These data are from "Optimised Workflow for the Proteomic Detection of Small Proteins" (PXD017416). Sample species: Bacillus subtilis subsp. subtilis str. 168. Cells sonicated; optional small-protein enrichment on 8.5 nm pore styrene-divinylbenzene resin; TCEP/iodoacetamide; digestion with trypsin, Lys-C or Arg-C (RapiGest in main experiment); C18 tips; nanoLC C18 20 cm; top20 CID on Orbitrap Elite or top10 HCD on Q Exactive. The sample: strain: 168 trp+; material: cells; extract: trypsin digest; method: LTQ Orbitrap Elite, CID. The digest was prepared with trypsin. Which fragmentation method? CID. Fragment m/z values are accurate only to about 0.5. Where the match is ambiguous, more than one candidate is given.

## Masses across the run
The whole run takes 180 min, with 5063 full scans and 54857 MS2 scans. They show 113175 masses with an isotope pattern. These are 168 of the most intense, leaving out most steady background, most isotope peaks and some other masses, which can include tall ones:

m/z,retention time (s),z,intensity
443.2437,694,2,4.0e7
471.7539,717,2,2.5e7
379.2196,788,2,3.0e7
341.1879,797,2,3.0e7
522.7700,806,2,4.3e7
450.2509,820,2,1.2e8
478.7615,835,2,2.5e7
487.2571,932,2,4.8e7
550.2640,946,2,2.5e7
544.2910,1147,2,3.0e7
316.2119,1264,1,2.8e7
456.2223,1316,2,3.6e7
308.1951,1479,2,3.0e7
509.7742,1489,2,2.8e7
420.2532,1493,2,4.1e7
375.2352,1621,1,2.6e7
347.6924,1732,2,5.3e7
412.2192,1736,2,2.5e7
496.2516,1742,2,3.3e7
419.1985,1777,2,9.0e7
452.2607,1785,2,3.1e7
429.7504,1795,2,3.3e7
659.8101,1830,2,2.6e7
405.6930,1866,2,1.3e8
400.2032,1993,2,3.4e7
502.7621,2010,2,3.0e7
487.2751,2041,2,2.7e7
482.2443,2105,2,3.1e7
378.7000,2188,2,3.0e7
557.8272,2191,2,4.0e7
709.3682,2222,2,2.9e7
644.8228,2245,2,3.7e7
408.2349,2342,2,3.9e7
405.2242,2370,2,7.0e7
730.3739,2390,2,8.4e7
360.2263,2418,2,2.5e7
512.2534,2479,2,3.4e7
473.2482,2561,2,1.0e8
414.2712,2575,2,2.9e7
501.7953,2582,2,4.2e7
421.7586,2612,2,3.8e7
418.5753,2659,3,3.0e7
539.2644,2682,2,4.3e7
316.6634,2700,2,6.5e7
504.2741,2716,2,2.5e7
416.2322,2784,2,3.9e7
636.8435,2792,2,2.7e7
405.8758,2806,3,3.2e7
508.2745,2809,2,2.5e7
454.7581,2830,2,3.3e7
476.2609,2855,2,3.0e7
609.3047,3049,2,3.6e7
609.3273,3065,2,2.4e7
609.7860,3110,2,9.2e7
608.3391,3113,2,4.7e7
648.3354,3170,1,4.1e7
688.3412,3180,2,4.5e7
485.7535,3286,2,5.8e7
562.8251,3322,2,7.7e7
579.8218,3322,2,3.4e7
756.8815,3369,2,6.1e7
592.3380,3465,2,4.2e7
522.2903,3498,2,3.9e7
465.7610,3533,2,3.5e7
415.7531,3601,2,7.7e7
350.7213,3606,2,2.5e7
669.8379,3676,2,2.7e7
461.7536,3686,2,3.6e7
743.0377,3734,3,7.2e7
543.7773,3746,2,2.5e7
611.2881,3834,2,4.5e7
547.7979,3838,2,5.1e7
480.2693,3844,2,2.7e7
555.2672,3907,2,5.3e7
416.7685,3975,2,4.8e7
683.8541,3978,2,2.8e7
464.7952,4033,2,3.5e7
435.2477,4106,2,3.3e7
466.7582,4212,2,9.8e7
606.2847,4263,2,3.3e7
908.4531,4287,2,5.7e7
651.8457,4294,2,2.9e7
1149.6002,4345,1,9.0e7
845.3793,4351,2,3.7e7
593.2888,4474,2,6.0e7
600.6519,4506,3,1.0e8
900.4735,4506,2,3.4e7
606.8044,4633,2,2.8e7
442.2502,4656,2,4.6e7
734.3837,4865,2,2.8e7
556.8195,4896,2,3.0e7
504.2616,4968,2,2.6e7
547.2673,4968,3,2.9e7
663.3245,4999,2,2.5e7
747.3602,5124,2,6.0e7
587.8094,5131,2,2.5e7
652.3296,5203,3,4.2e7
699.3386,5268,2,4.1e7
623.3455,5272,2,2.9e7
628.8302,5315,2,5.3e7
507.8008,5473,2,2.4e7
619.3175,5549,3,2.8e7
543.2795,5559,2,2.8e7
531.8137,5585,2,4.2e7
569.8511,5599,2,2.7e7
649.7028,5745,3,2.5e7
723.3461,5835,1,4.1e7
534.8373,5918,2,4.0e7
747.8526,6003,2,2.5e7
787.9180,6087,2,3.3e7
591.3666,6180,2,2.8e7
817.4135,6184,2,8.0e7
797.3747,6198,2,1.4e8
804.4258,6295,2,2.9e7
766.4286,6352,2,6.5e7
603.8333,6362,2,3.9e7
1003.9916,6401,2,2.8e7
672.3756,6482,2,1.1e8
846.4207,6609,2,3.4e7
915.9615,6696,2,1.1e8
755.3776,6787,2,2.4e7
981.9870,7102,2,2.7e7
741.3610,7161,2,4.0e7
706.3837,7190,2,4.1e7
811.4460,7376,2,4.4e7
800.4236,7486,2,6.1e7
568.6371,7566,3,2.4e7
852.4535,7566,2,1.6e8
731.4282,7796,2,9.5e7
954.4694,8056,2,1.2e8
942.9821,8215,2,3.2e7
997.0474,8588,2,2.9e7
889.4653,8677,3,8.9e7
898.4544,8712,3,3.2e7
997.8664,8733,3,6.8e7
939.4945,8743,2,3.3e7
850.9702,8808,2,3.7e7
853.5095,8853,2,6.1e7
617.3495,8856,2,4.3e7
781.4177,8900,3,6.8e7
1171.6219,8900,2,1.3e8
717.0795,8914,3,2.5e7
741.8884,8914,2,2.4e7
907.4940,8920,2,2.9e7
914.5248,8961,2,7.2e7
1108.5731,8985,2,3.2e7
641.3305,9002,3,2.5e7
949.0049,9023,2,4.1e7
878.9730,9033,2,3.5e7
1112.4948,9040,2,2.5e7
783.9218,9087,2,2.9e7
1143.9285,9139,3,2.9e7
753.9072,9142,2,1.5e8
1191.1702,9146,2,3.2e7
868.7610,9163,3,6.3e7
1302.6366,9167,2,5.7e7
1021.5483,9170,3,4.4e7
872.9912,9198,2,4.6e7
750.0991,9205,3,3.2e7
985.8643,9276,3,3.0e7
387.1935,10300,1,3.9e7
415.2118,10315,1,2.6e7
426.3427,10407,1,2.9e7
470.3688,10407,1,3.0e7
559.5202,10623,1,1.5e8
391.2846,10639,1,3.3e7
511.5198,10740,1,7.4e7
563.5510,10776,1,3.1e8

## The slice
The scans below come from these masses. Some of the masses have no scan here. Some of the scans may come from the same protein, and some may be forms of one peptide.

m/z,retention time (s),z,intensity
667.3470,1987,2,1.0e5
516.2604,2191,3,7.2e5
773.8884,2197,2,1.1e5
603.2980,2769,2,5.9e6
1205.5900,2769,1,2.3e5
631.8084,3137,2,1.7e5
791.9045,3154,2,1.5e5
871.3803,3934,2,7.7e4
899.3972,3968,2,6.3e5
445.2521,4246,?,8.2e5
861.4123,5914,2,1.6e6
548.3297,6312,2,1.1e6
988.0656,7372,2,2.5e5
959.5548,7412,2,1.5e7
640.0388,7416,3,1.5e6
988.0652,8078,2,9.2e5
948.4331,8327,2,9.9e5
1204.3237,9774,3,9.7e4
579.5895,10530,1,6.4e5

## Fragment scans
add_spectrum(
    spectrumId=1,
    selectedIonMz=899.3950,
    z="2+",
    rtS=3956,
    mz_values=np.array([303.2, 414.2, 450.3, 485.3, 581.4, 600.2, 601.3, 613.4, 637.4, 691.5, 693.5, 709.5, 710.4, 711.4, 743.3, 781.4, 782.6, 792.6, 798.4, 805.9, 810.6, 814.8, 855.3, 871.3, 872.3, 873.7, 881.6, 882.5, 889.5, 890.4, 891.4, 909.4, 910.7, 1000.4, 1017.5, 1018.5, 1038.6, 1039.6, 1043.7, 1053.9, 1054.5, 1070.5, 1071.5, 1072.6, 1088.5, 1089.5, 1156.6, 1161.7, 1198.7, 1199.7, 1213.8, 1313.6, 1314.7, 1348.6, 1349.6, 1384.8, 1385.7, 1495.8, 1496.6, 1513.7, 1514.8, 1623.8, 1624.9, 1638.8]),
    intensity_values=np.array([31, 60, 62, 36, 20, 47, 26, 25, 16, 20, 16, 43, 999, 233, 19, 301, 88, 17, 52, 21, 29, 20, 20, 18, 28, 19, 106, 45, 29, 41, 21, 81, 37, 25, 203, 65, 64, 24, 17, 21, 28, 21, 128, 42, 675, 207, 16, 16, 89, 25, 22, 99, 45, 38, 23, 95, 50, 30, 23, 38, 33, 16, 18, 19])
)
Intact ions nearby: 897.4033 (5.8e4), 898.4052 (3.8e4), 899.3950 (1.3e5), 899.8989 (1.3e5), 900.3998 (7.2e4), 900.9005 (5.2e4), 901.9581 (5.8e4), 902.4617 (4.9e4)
Putative IDs:
* (cam)-LNEADC(cam)EQAPYFQR [0.85]
Ions assigned:
303.2,y2
414.2,b3
450.3,y3
485.3,b4
600.2,b5
613.4,y4
710.4,y5
711.4,y5 M+1
743.3,b6-NH3
781.4,y6
782.6,y6 M+1
871.3,b7-H2O
872.3,b7-NH3
889.5,b7
890.4,precursor-H2O++
909.4,y7
1000.4,b8-NH3
1017.5,b8
1018.5,b8 M+1
1038.6,y8
1039.6,y8 M+1
1070.5,b9-H2O
1071.5,b9-NH3
1072.6,b9-NH3 M+1
1088.5,b9
1089.5,b9 M+1
1198.7,y9
1199.7,y9 M+1
1313.6,y10
1314.7,y10 M+1
1348.6,b11
1349.6,b11 M+1
1384.8,y11
1385.7,y11 M+1
1513.7,y12
1514.8,y12 M+1
1623.8,b13
1624.9,b13 M+1

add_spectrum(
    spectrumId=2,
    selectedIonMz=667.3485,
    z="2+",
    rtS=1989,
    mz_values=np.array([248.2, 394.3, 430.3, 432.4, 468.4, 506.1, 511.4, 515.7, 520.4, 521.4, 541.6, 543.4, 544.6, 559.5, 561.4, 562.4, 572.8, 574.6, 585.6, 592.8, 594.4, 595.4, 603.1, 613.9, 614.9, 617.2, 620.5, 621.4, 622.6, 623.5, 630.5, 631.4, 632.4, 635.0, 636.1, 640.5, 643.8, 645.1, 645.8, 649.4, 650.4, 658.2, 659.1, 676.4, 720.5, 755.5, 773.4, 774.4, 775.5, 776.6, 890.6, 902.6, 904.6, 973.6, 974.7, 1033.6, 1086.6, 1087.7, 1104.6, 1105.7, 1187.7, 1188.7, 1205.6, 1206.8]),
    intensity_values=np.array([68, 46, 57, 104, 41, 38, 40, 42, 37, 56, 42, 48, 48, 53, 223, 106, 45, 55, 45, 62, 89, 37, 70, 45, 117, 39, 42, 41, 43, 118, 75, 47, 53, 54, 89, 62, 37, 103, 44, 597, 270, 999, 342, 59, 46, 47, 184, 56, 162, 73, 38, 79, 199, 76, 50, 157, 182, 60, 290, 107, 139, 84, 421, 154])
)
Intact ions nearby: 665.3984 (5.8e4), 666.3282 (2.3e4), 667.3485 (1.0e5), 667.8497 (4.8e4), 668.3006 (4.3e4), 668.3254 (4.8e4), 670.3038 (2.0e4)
Putative IDs:
* KTAEEVDEALTK [0.99]
Ions assigned:
248.2,y2
430.3,b4
432.4,y4
543.4,y5-H2O
559.5,b5
561.4,y5
562.4,y5 M+1
594.4,b11++ or y11-H2O++
640.5,b6-H2O
658.2,precursor-H2O++
676.4,y6
755.5,b7-H2O
773.4,b7
774.4,b7 M+1
775.5,y7
776.6,y7 M+1
902.6,b8
904.6,y8
973.6,b9
974.7,b9 M+1
1033.6,y9
1086.6,b10
1087.7,b10 M+1
1104.6,y10
1105.7,y10 M+1
1187.7,b11
1188.7,b11 M+1
1205.6,y11
1206.8,y11 M+1

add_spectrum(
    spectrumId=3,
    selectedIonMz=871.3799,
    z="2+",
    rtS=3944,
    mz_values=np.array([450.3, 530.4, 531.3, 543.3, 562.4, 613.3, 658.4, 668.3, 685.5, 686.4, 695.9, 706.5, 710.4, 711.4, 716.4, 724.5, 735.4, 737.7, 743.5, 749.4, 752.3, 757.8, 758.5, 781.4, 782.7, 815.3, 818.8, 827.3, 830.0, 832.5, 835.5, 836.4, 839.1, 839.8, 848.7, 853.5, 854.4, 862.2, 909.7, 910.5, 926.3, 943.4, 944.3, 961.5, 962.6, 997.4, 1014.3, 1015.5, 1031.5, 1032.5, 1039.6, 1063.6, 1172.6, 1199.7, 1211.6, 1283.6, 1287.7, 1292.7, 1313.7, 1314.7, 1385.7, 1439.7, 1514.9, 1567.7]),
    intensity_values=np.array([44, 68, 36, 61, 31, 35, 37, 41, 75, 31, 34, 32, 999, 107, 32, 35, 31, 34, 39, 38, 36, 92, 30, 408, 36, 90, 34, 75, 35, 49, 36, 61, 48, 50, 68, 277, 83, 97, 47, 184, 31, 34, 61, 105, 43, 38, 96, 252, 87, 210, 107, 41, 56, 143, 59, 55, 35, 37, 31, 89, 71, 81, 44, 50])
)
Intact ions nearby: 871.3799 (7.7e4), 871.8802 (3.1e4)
Compared with scan 1, the neutral mass is about 56.03 Da lighter. Shared peaks include that scan's y3, y4, y5 and y6. Shifted by that mass: scan 1's b8 to 961.5, b9 to 1032.5, b11 to 1292.7, b13 to 1567.7.
Putative IDs:
* LNEADC(cam)EQ(deam)APYFQR [0.99]
Ions assigned:
450.3,y3
543.3,b5
613.3,y4
685.5,b6-H2O
710.4,y5
711.4,y5 M+1
757.8,y12++
781.4,y6
815.3,b7-NH3 or y13++
832.5,b7
910.5,y7
943.4,b8-H2O
944.3,b8-NH3
961.5,b8
962.6,b8 M+1
1015.5,b9-NH3
1032.5,b9
1039.6,y8
1199.7,y9
1292.7,b11
1314.7,y10
1385.7,y11
1439.7,b12
1514.9,y12
1567.7,b13

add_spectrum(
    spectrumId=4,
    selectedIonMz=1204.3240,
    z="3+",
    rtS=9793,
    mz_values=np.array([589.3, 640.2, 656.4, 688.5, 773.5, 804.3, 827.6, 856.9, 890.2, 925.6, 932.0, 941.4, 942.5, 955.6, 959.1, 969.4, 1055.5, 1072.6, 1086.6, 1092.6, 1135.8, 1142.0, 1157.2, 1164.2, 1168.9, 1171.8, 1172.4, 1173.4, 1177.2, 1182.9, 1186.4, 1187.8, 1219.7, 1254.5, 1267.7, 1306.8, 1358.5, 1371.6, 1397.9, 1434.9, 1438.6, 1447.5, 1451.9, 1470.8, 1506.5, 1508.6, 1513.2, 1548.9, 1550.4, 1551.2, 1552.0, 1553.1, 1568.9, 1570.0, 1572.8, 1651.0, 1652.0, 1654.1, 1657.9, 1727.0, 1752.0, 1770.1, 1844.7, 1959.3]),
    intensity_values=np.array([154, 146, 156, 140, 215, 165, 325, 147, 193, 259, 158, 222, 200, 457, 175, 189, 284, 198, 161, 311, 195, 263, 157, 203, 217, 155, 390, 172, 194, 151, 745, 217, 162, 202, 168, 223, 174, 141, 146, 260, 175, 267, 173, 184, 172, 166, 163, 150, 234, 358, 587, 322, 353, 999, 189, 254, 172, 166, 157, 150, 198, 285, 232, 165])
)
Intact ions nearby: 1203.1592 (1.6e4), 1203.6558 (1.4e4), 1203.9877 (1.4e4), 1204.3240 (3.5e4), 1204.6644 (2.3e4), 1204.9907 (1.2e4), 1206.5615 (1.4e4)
Putative IDs: unassigned

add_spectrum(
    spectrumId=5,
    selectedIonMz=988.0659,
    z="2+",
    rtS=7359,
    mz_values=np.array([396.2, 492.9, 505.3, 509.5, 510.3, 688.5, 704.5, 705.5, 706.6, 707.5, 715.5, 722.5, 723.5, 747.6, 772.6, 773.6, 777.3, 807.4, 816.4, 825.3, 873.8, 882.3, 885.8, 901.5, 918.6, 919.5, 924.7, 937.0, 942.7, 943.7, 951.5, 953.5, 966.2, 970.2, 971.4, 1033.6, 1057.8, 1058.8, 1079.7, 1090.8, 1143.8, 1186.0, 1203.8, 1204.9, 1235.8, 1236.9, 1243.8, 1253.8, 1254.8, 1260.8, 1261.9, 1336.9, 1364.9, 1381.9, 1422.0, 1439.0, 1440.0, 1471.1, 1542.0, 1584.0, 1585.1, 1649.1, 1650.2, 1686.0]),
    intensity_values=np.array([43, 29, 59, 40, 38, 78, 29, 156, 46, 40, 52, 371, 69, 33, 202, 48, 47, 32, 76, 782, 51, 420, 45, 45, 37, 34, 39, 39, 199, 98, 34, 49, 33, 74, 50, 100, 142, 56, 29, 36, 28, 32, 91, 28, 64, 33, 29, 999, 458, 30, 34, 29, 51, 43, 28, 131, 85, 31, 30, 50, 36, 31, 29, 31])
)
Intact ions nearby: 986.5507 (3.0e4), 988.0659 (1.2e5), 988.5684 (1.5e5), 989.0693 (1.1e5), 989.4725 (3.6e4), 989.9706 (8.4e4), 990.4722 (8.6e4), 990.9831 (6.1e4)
Putative IDs: not identified

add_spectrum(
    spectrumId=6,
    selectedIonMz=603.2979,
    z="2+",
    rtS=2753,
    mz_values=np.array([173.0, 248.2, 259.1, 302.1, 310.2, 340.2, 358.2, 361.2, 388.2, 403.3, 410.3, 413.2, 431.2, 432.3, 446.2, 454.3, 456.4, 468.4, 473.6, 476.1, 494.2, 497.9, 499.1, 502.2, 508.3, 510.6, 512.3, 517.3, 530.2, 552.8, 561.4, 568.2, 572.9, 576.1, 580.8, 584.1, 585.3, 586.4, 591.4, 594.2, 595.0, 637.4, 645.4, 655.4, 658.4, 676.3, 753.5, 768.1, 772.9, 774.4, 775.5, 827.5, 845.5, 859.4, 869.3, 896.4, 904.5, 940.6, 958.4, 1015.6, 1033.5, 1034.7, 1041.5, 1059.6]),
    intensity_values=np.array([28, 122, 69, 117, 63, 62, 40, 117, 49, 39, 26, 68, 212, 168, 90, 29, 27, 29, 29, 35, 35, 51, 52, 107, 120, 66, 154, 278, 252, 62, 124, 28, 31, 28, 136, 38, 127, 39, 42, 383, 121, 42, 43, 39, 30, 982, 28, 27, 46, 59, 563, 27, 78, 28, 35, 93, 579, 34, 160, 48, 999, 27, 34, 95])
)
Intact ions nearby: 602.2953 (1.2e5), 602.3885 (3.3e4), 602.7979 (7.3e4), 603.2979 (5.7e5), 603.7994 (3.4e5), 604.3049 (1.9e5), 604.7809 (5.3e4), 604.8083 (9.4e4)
Against scan 2, the neutral mass is about 128.10 Da lighter. The peaks in common include scan 2's y2, y4, y5, y6, y7, y8 and y9. Shifted by that mass: that scan's b4 to 302.1 (b3 here), b5 to 431.2 (b4 here), b7 to 645.4 (b6 here), b8 to 774.4 (b7 here), b9 to 845.5 (b8 here).
Putative IDs:
* TAEEVDEALTK [0.99]
Ions assigned:
173.0,b2
248.2,y2
302.1,b3
361.2,y3
388.2,y7++
413.2,b4-H2O
431.2,b4
432.3,y4
502.2,a5
508.3,y9-H2O++
512.3,b5-H2O
517.3,y9++
530.2,b5
552.8,y10++
561.4,y5
594.2,precursor-H2O++
645.4,b6
658.4,y6-H2O
676.3,y6
774.4,b7
775.5,y7
845.5,b8
904.5,y8
958.4,b9
1015.6,y9-H2O
1033.5,y9
1034.7,y9 M+1
1041.5,b10-H2O
1059.6,b10

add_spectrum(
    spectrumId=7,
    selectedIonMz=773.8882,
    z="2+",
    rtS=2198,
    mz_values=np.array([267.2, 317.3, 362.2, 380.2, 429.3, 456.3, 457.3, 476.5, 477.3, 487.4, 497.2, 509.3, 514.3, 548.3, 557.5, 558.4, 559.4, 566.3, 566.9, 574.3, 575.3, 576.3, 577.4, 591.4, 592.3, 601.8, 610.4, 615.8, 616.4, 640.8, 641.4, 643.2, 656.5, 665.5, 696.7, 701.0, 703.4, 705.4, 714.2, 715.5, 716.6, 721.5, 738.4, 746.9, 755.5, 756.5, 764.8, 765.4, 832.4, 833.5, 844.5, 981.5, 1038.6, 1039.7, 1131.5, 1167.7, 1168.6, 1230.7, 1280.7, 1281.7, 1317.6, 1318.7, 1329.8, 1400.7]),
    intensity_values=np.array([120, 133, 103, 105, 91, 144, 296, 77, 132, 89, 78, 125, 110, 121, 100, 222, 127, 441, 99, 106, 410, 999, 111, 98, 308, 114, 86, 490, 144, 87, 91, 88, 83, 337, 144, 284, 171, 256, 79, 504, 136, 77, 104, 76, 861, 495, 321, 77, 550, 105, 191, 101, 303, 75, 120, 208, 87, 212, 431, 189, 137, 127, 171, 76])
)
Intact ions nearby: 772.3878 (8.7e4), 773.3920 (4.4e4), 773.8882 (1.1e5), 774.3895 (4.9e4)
Putative IDs:
* HEIEGHEPMAVVAK [0.99]
Ions assigned:
267.2,b2
317.3,y3
362.2,b3-H2O
380.2,b3
487.4,y5
509.3,b4
548.3,b5-H2O
566.3,b5
575.3,y11-H2O++
615.8,b11++
665.5,b12++
701.0,b13++
703.4,b6
705.4,y13++
715.5,y7
716.6,y7 M+1
764.8,precursor-H2O++
832.4,b7
833.5,b7 M+1
844.5,y8
981.5,y9
1038.6,y10
1039.7,y10 M+1
1131.5,b10
1167.7,y11
1168.6,y11 M+1
1230.7,b11
1280.7,y12
1281.7,y12 M+1
1329.8,b12
1400.7,b13

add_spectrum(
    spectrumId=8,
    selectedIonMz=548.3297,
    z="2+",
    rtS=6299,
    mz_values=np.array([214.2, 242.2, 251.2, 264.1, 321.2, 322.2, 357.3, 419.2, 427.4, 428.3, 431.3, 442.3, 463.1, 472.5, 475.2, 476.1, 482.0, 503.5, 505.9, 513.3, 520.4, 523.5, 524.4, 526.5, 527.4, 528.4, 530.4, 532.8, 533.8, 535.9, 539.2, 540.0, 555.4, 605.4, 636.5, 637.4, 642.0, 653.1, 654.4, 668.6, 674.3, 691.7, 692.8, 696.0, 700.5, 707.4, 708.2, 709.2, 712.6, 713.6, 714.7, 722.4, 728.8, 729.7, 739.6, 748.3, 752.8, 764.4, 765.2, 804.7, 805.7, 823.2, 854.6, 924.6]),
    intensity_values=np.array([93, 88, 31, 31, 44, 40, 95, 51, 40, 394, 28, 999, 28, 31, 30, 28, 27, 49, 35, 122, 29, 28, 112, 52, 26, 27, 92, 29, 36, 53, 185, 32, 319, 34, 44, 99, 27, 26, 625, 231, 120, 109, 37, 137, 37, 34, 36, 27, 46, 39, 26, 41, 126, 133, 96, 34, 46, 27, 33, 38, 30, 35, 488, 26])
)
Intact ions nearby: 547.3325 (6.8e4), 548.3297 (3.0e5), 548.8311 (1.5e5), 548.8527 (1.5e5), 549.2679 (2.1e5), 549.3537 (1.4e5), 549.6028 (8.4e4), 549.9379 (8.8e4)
Putative IDs:
* (cam)-AIDALIPIGR [0.70]
Ions assigned:
214.2,a2 or y2-H2O
242.2,b2
357.3,b3
428.3,b4
442.3,y4
523.5,b5-H2O
555.4,y5
636.5,b6-H2O
654.4,b6
668.6,y6
739.6,y7
854.6,y8

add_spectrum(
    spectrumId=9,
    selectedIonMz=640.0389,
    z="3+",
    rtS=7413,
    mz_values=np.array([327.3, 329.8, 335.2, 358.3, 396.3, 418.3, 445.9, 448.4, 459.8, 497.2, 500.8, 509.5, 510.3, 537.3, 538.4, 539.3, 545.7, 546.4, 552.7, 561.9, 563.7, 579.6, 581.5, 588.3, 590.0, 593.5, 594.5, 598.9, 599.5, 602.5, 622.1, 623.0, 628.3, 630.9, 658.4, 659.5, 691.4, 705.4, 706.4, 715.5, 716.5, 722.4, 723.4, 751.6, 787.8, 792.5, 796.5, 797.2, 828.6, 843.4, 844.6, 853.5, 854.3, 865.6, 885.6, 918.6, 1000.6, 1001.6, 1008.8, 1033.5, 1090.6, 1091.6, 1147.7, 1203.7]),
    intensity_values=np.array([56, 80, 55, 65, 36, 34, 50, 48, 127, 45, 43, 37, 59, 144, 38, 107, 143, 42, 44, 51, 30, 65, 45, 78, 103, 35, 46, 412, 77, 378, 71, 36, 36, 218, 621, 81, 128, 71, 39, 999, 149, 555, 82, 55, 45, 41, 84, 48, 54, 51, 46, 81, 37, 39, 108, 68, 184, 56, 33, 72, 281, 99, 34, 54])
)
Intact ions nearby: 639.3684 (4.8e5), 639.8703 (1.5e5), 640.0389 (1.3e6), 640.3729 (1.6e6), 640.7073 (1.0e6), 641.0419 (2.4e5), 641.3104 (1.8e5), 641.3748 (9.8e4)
Putative IDs:
* IVNPLGQPVDGLGPILTSK [0.99]
Ions assigned:
327.3,b3
329.8,y6++
335.2,y3
396.3,a4
448.4,y4
459.8,b9++
500.8,y10++
537.3,b5
538.4,b5 M+1
545.7,b11++
590.0,y12-H2O++
594.5,b6
598.9,y12++
602.5,b12++
630.9,b13++
658.4,y6
659.5,y6 M+1
691.4,y14++
705.4,b7-NH3
706.4,b7-NH3 M+1
715.5,y7
716.5,y7 M+1
722.4,b7
723.4,b7 M+1
792.5,b16++
796.5,y16++
828.6,y8
853.5,y17++
885.6,y9
918.6,b9
1000.6,y10
1001.6,y10 M+1
1033.5,b10
1090.6,b11
1091.6,b11 M+1
1203.7,b12

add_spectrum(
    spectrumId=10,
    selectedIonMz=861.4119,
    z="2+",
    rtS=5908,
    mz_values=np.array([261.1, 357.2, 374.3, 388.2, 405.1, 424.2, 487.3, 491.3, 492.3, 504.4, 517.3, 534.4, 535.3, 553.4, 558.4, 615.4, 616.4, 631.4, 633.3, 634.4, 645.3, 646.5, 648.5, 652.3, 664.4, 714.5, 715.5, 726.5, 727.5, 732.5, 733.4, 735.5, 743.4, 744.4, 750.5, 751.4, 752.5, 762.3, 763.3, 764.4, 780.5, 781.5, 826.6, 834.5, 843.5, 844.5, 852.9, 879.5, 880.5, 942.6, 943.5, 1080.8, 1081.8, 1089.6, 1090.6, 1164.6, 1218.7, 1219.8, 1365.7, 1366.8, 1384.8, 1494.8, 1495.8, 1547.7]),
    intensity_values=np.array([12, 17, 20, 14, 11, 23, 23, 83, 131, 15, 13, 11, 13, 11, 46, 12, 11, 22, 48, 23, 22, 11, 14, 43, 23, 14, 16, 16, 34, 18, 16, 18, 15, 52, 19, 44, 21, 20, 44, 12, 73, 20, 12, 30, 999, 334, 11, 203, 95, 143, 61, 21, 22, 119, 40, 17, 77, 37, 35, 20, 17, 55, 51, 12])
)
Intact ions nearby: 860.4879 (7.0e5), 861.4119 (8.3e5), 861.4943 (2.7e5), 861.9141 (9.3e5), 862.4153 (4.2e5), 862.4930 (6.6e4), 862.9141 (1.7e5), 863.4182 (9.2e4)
Putative IDs:
* VQEFEFVPTSGYYR [0.99]
Ions assigned:
487.3,b4-NH3
558.4,y4
633.3,b5
634.4,b5 M+1
645.3,y5
646.5,y5 M+1
780.5,b6
781.5,b6 M+1
843.5,y7
844.5,y7 M+1
879.5,b7
880.5,b7 M+1
942.6,y8
943.5,y8 M+1
1089.6,y9
1090.6,y9 M+1
1164.6,b10
1218.7,y10
1219.8,y10 M+1
1365.7,y11
1384.8,b12
1494.8,y12
1495.8,y12 M+1

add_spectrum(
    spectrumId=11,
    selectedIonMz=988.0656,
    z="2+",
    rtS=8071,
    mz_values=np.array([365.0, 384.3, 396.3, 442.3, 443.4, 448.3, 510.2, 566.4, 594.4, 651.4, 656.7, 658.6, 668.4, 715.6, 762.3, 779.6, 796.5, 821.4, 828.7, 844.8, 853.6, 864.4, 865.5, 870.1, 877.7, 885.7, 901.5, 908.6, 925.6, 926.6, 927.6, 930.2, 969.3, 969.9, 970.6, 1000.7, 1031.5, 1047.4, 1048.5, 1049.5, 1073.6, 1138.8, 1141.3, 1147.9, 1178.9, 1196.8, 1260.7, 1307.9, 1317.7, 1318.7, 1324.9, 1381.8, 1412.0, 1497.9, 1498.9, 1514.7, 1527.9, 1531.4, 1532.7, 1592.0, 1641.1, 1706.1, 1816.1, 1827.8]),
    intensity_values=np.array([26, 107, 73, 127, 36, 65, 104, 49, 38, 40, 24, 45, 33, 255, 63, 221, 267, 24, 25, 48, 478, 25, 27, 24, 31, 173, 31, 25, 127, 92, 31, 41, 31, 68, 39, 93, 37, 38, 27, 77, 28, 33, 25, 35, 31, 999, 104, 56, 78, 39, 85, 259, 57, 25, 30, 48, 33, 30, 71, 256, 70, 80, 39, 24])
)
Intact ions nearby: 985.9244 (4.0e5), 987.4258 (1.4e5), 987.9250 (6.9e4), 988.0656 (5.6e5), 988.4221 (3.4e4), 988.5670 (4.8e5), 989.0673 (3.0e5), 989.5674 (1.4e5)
Compared with scan 9, this peptide measures about 57.02 Da heavier. The peaks in common include that scan's y4, y6, y7, y8, y9, y10, y16++ and y17++. Shifted by that mass: scan 9's b3 to 384.3, b5 to 594.4, b6 to 651.4, b7 to 779.6, b12 to 1260.7.
Putative IDs:
* (cam)-IVNPLGQPVDGLGPILTSK [0.70]
Ions assigned:
384.3,b3
448.3,y4
566.4,a5
594.4,b5
651.4,b6
658.6,y6
715.6,y7
779.6,b7
796.5,y16++
828.7,y8
853.6,y17++
885.7,y9
1000.7,y10
1073.6,b10-NH3
1178.9,y12-H2O
1196.8,y12
1260.7,b12
1307.9,y13-NH3
1317.7,b13
1318.7,b13 M+1
1324.9,y13
1381.8,y14
1527.9,b15
1592.0,y16
1641.1,b16
1706.1,y17

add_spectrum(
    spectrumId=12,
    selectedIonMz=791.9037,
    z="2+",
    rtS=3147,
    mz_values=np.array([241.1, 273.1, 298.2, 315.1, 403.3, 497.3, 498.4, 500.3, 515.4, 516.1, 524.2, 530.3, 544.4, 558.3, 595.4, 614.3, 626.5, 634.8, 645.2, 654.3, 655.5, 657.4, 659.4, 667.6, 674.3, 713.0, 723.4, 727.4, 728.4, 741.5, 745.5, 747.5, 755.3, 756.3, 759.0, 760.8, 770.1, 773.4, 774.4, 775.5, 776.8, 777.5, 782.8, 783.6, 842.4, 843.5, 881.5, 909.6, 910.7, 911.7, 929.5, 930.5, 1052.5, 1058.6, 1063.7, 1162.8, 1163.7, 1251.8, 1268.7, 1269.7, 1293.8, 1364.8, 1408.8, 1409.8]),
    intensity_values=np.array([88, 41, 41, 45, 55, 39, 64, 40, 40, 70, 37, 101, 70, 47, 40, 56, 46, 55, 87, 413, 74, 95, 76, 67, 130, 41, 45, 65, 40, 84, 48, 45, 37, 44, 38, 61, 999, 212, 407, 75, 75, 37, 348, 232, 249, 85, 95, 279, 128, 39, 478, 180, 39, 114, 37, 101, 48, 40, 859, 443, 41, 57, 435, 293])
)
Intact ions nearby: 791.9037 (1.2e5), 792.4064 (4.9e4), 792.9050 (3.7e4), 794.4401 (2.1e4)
Putative IDs:
* (cam)-TRPIESPAPGVMDR [0.80]
Ions assigned:
273.1,y2-NH3
298.2,b2-NH3
315.1,b2
403.3,y3-H2O
497.3,a4
626.5,a5
634.8,y12++
654.3,b5
655.5,b5 M+1
657.4,y6-NH3
674.3,y6
713.0,y13++
723.4,b6-H2O
727.4,y7-H2O
741.5,b6
745.5,y7
782.8,precursor-H2O++
842.4,y8
843.5,y8 M+1
881.5,a8
909.6,b8
910.7,b8 M+1
929.5,y9
930.5,y9 M+1
1058.6,y10
1063.7,b10
1162.8,b11
1163.7,b11 M+1
1251.8,y12-NH3
1268.7,y12
1269.7,y12 M+1
1293.8,b12
1408.8,b13
1409.8,b13 M+1

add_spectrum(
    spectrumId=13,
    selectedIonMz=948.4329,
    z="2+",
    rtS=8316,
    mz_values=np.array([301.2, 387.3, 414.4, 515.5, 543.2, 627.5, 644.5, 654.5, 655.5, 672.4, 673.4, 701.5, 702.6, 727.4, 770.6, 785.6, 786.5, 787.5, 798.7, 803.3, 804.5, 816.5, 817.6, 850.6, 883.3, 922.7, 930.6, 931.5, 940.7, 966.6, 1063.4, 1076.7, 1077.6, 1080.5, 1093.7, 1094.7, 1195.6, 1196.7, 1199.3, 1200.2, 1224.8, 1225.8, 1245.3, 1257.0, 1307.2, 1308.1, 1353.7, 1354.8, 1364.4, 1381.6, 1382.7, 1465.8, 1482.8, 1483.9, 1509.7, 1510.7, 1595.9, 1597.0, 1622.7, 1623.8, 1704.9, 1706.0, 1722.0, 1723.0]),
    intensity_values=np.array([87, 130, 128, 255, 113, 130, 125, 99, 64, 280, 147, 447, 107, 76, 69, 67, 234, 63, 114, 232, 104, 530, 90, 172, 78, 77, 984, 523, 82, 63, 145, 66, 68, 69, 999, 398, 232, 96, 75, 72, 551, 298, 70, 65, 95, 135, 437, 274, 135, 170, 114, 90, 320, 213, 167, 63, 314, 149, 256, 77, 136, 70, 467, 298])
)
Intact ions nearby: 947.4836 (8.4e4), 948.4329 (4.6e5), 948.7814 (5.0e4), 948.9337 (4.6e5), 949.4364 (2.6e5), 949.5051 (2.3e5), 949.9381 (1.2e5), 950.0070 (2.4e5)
Putative IDs:
* (cam)-GWLEEMYNDGEQLVR [0.65]
Ions assigned:
301.2,b2
387.3,y3
414.4,b3
515.5,y4
627.5,y5-NH3
644.5,y5
654.5,b5-H2O
672.4,b5
673.4,b5 M+1
701.5,y6
702.6,y6 M+1
785.6,b6-H2O
798.7,y13++
816.5,y7
817.6,y7 M+1
930.6,y8
931.5,y8 M+1
966.6,b7
1076.7,y9-NH3
1080.5,b8
1093.7,y9
1094.7,y9 M+1
1195.6,b9
1196.7,b9 M+1
1224.8,y10
1225.8,y10 M+1
1353.7,y11
1354.8,y11 M+1
1381.6,b11
1382.7,b11 M+1
1465.8,y12-NH3
1482.8,y12
1483.9,y12 M+1
1509.7,b12
1510.7,b12 M+1
1595.9,y13
1597.0,y13 M+1
1622.7,b13
1623.8,b13 M+1
1704.9,b14-NH3
1706.0,b14-NH3 M+1
1722.0,b14
1723.0,b14 M+1

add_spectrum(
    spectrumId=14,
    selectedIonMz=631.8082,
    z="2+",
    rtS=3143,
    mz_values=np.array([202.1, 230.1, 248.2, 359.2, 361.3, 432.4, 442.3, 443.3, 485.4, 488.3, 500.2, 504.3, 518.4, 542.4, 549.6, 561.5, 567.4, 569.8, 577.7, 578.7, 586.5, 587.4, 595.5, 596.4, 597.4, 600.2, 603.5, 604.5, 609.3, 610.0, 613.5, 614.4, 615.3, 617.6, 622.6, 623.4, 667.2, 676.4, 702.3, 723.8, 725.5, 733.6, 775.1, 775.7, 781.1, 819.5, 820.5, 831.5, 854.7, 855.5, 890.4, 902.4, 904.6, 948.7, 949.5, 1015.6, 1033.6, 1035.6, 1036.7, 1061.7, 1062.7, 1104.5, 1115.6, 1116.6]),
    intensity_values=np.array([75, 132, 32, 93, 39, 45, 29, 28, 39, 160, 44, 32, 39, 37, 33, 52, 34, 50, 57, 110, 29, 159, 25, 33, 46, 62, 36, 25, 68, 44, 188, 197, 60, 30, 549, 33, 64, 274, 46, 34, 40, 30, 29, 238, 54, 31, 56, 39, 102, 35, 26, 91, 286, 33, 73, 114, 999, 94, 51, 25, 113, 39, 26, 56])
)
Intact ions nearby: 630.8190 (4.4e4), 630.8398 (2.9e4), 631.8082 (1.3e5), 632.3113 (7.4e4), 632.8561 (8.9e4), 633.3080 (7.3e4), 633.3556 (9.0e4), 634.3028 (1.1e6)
Relative to scan 6, this peptide measures about 57.02 Da heavier. Shared peaks include that scan's y2, y3, y4, y5, y6, y7, y8 and y9. Shifted by that mass: scan 6's b2 to 230.1, b3 to 359.2, b4 to 488.3, b5 to 587.4, b6 to 702.3.
Putative IDs:
* (cam)-TAEEVDEALTK [0.85]
Ions assigned:
230.1,b2
248.2,y2
359.2,b3
361.3,y3
432.4,y4
488.3,b4
561.5,y5
587.4,b5
622.6,precursor-H2O++
676.4,y6
702.3,b6
775.7,y7
831.5,b7
902.4,b8
904.6,y8
1015.6,b9
1033.6,y9
1104.5,y10
1116.6,b10

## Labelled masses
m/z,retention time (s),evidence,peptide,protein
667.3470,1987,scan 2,KTAEEVDEALTK,brxB
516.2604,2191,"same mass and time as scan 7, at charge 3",HEIEGHEPMAVVAK,brxB
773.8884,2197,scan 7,HEIEGHEPMAVVAK,brxB
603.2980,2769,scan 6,TAEEVDEALTK,brxB
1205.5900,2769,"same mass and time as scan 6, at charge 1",TAEEVDEALTK,brxB
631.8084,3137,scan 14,(cam)-TAEEVDEALTK,brxB
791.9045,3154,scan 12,(cam)-TRPIESPAPGVMDR (uncertain),"atpA, if the peptide is right"
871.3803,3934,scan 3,LNEADC(cam)EQ(deam)APYFQR,spo0M
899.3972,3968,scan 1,(cam)-LNEADC(cam)EQAPYFQR,spo0M
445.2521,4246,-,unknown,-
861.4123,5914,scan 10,VQEFEFVPTSGYYR,spo0M
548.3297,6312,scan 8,(cam)-AIDALIPIGR (uncertain),"atpA, if the peptide is right"
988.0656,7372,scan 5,unknown,-
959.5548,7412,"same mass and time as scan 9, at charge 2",IVNPLGQPVDGLGPILTSK,atpA
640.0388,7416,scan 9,IVNPLGQPVDGLGPILTSK,atpA
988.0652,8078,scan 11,(cam)-IVNPLGQPVDGLGPILTSK (uncertain),"atpA, if the peptide is right"
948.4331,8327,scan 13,(cam)-GWLEEMYNDGEQLVR (uncertain),"spo0M, if the peptide is right"
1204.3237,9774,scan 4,unknown,-
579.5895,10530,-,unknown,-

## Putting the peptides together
- Scans 1, 3 and 10: 2 peptides of Sporulation-control protein spo0M (spo0M, P71088). These scans cover residues 154-167 and 172-185 of its 258 residues. Scan 13 may belong here too.
- Scans 2, 6, 7 and 14: 3 peptides of Bacilliredoxin BrxB (brxB, P54534). These scans cover residues 29-40 and 120-133 of its 145 residues.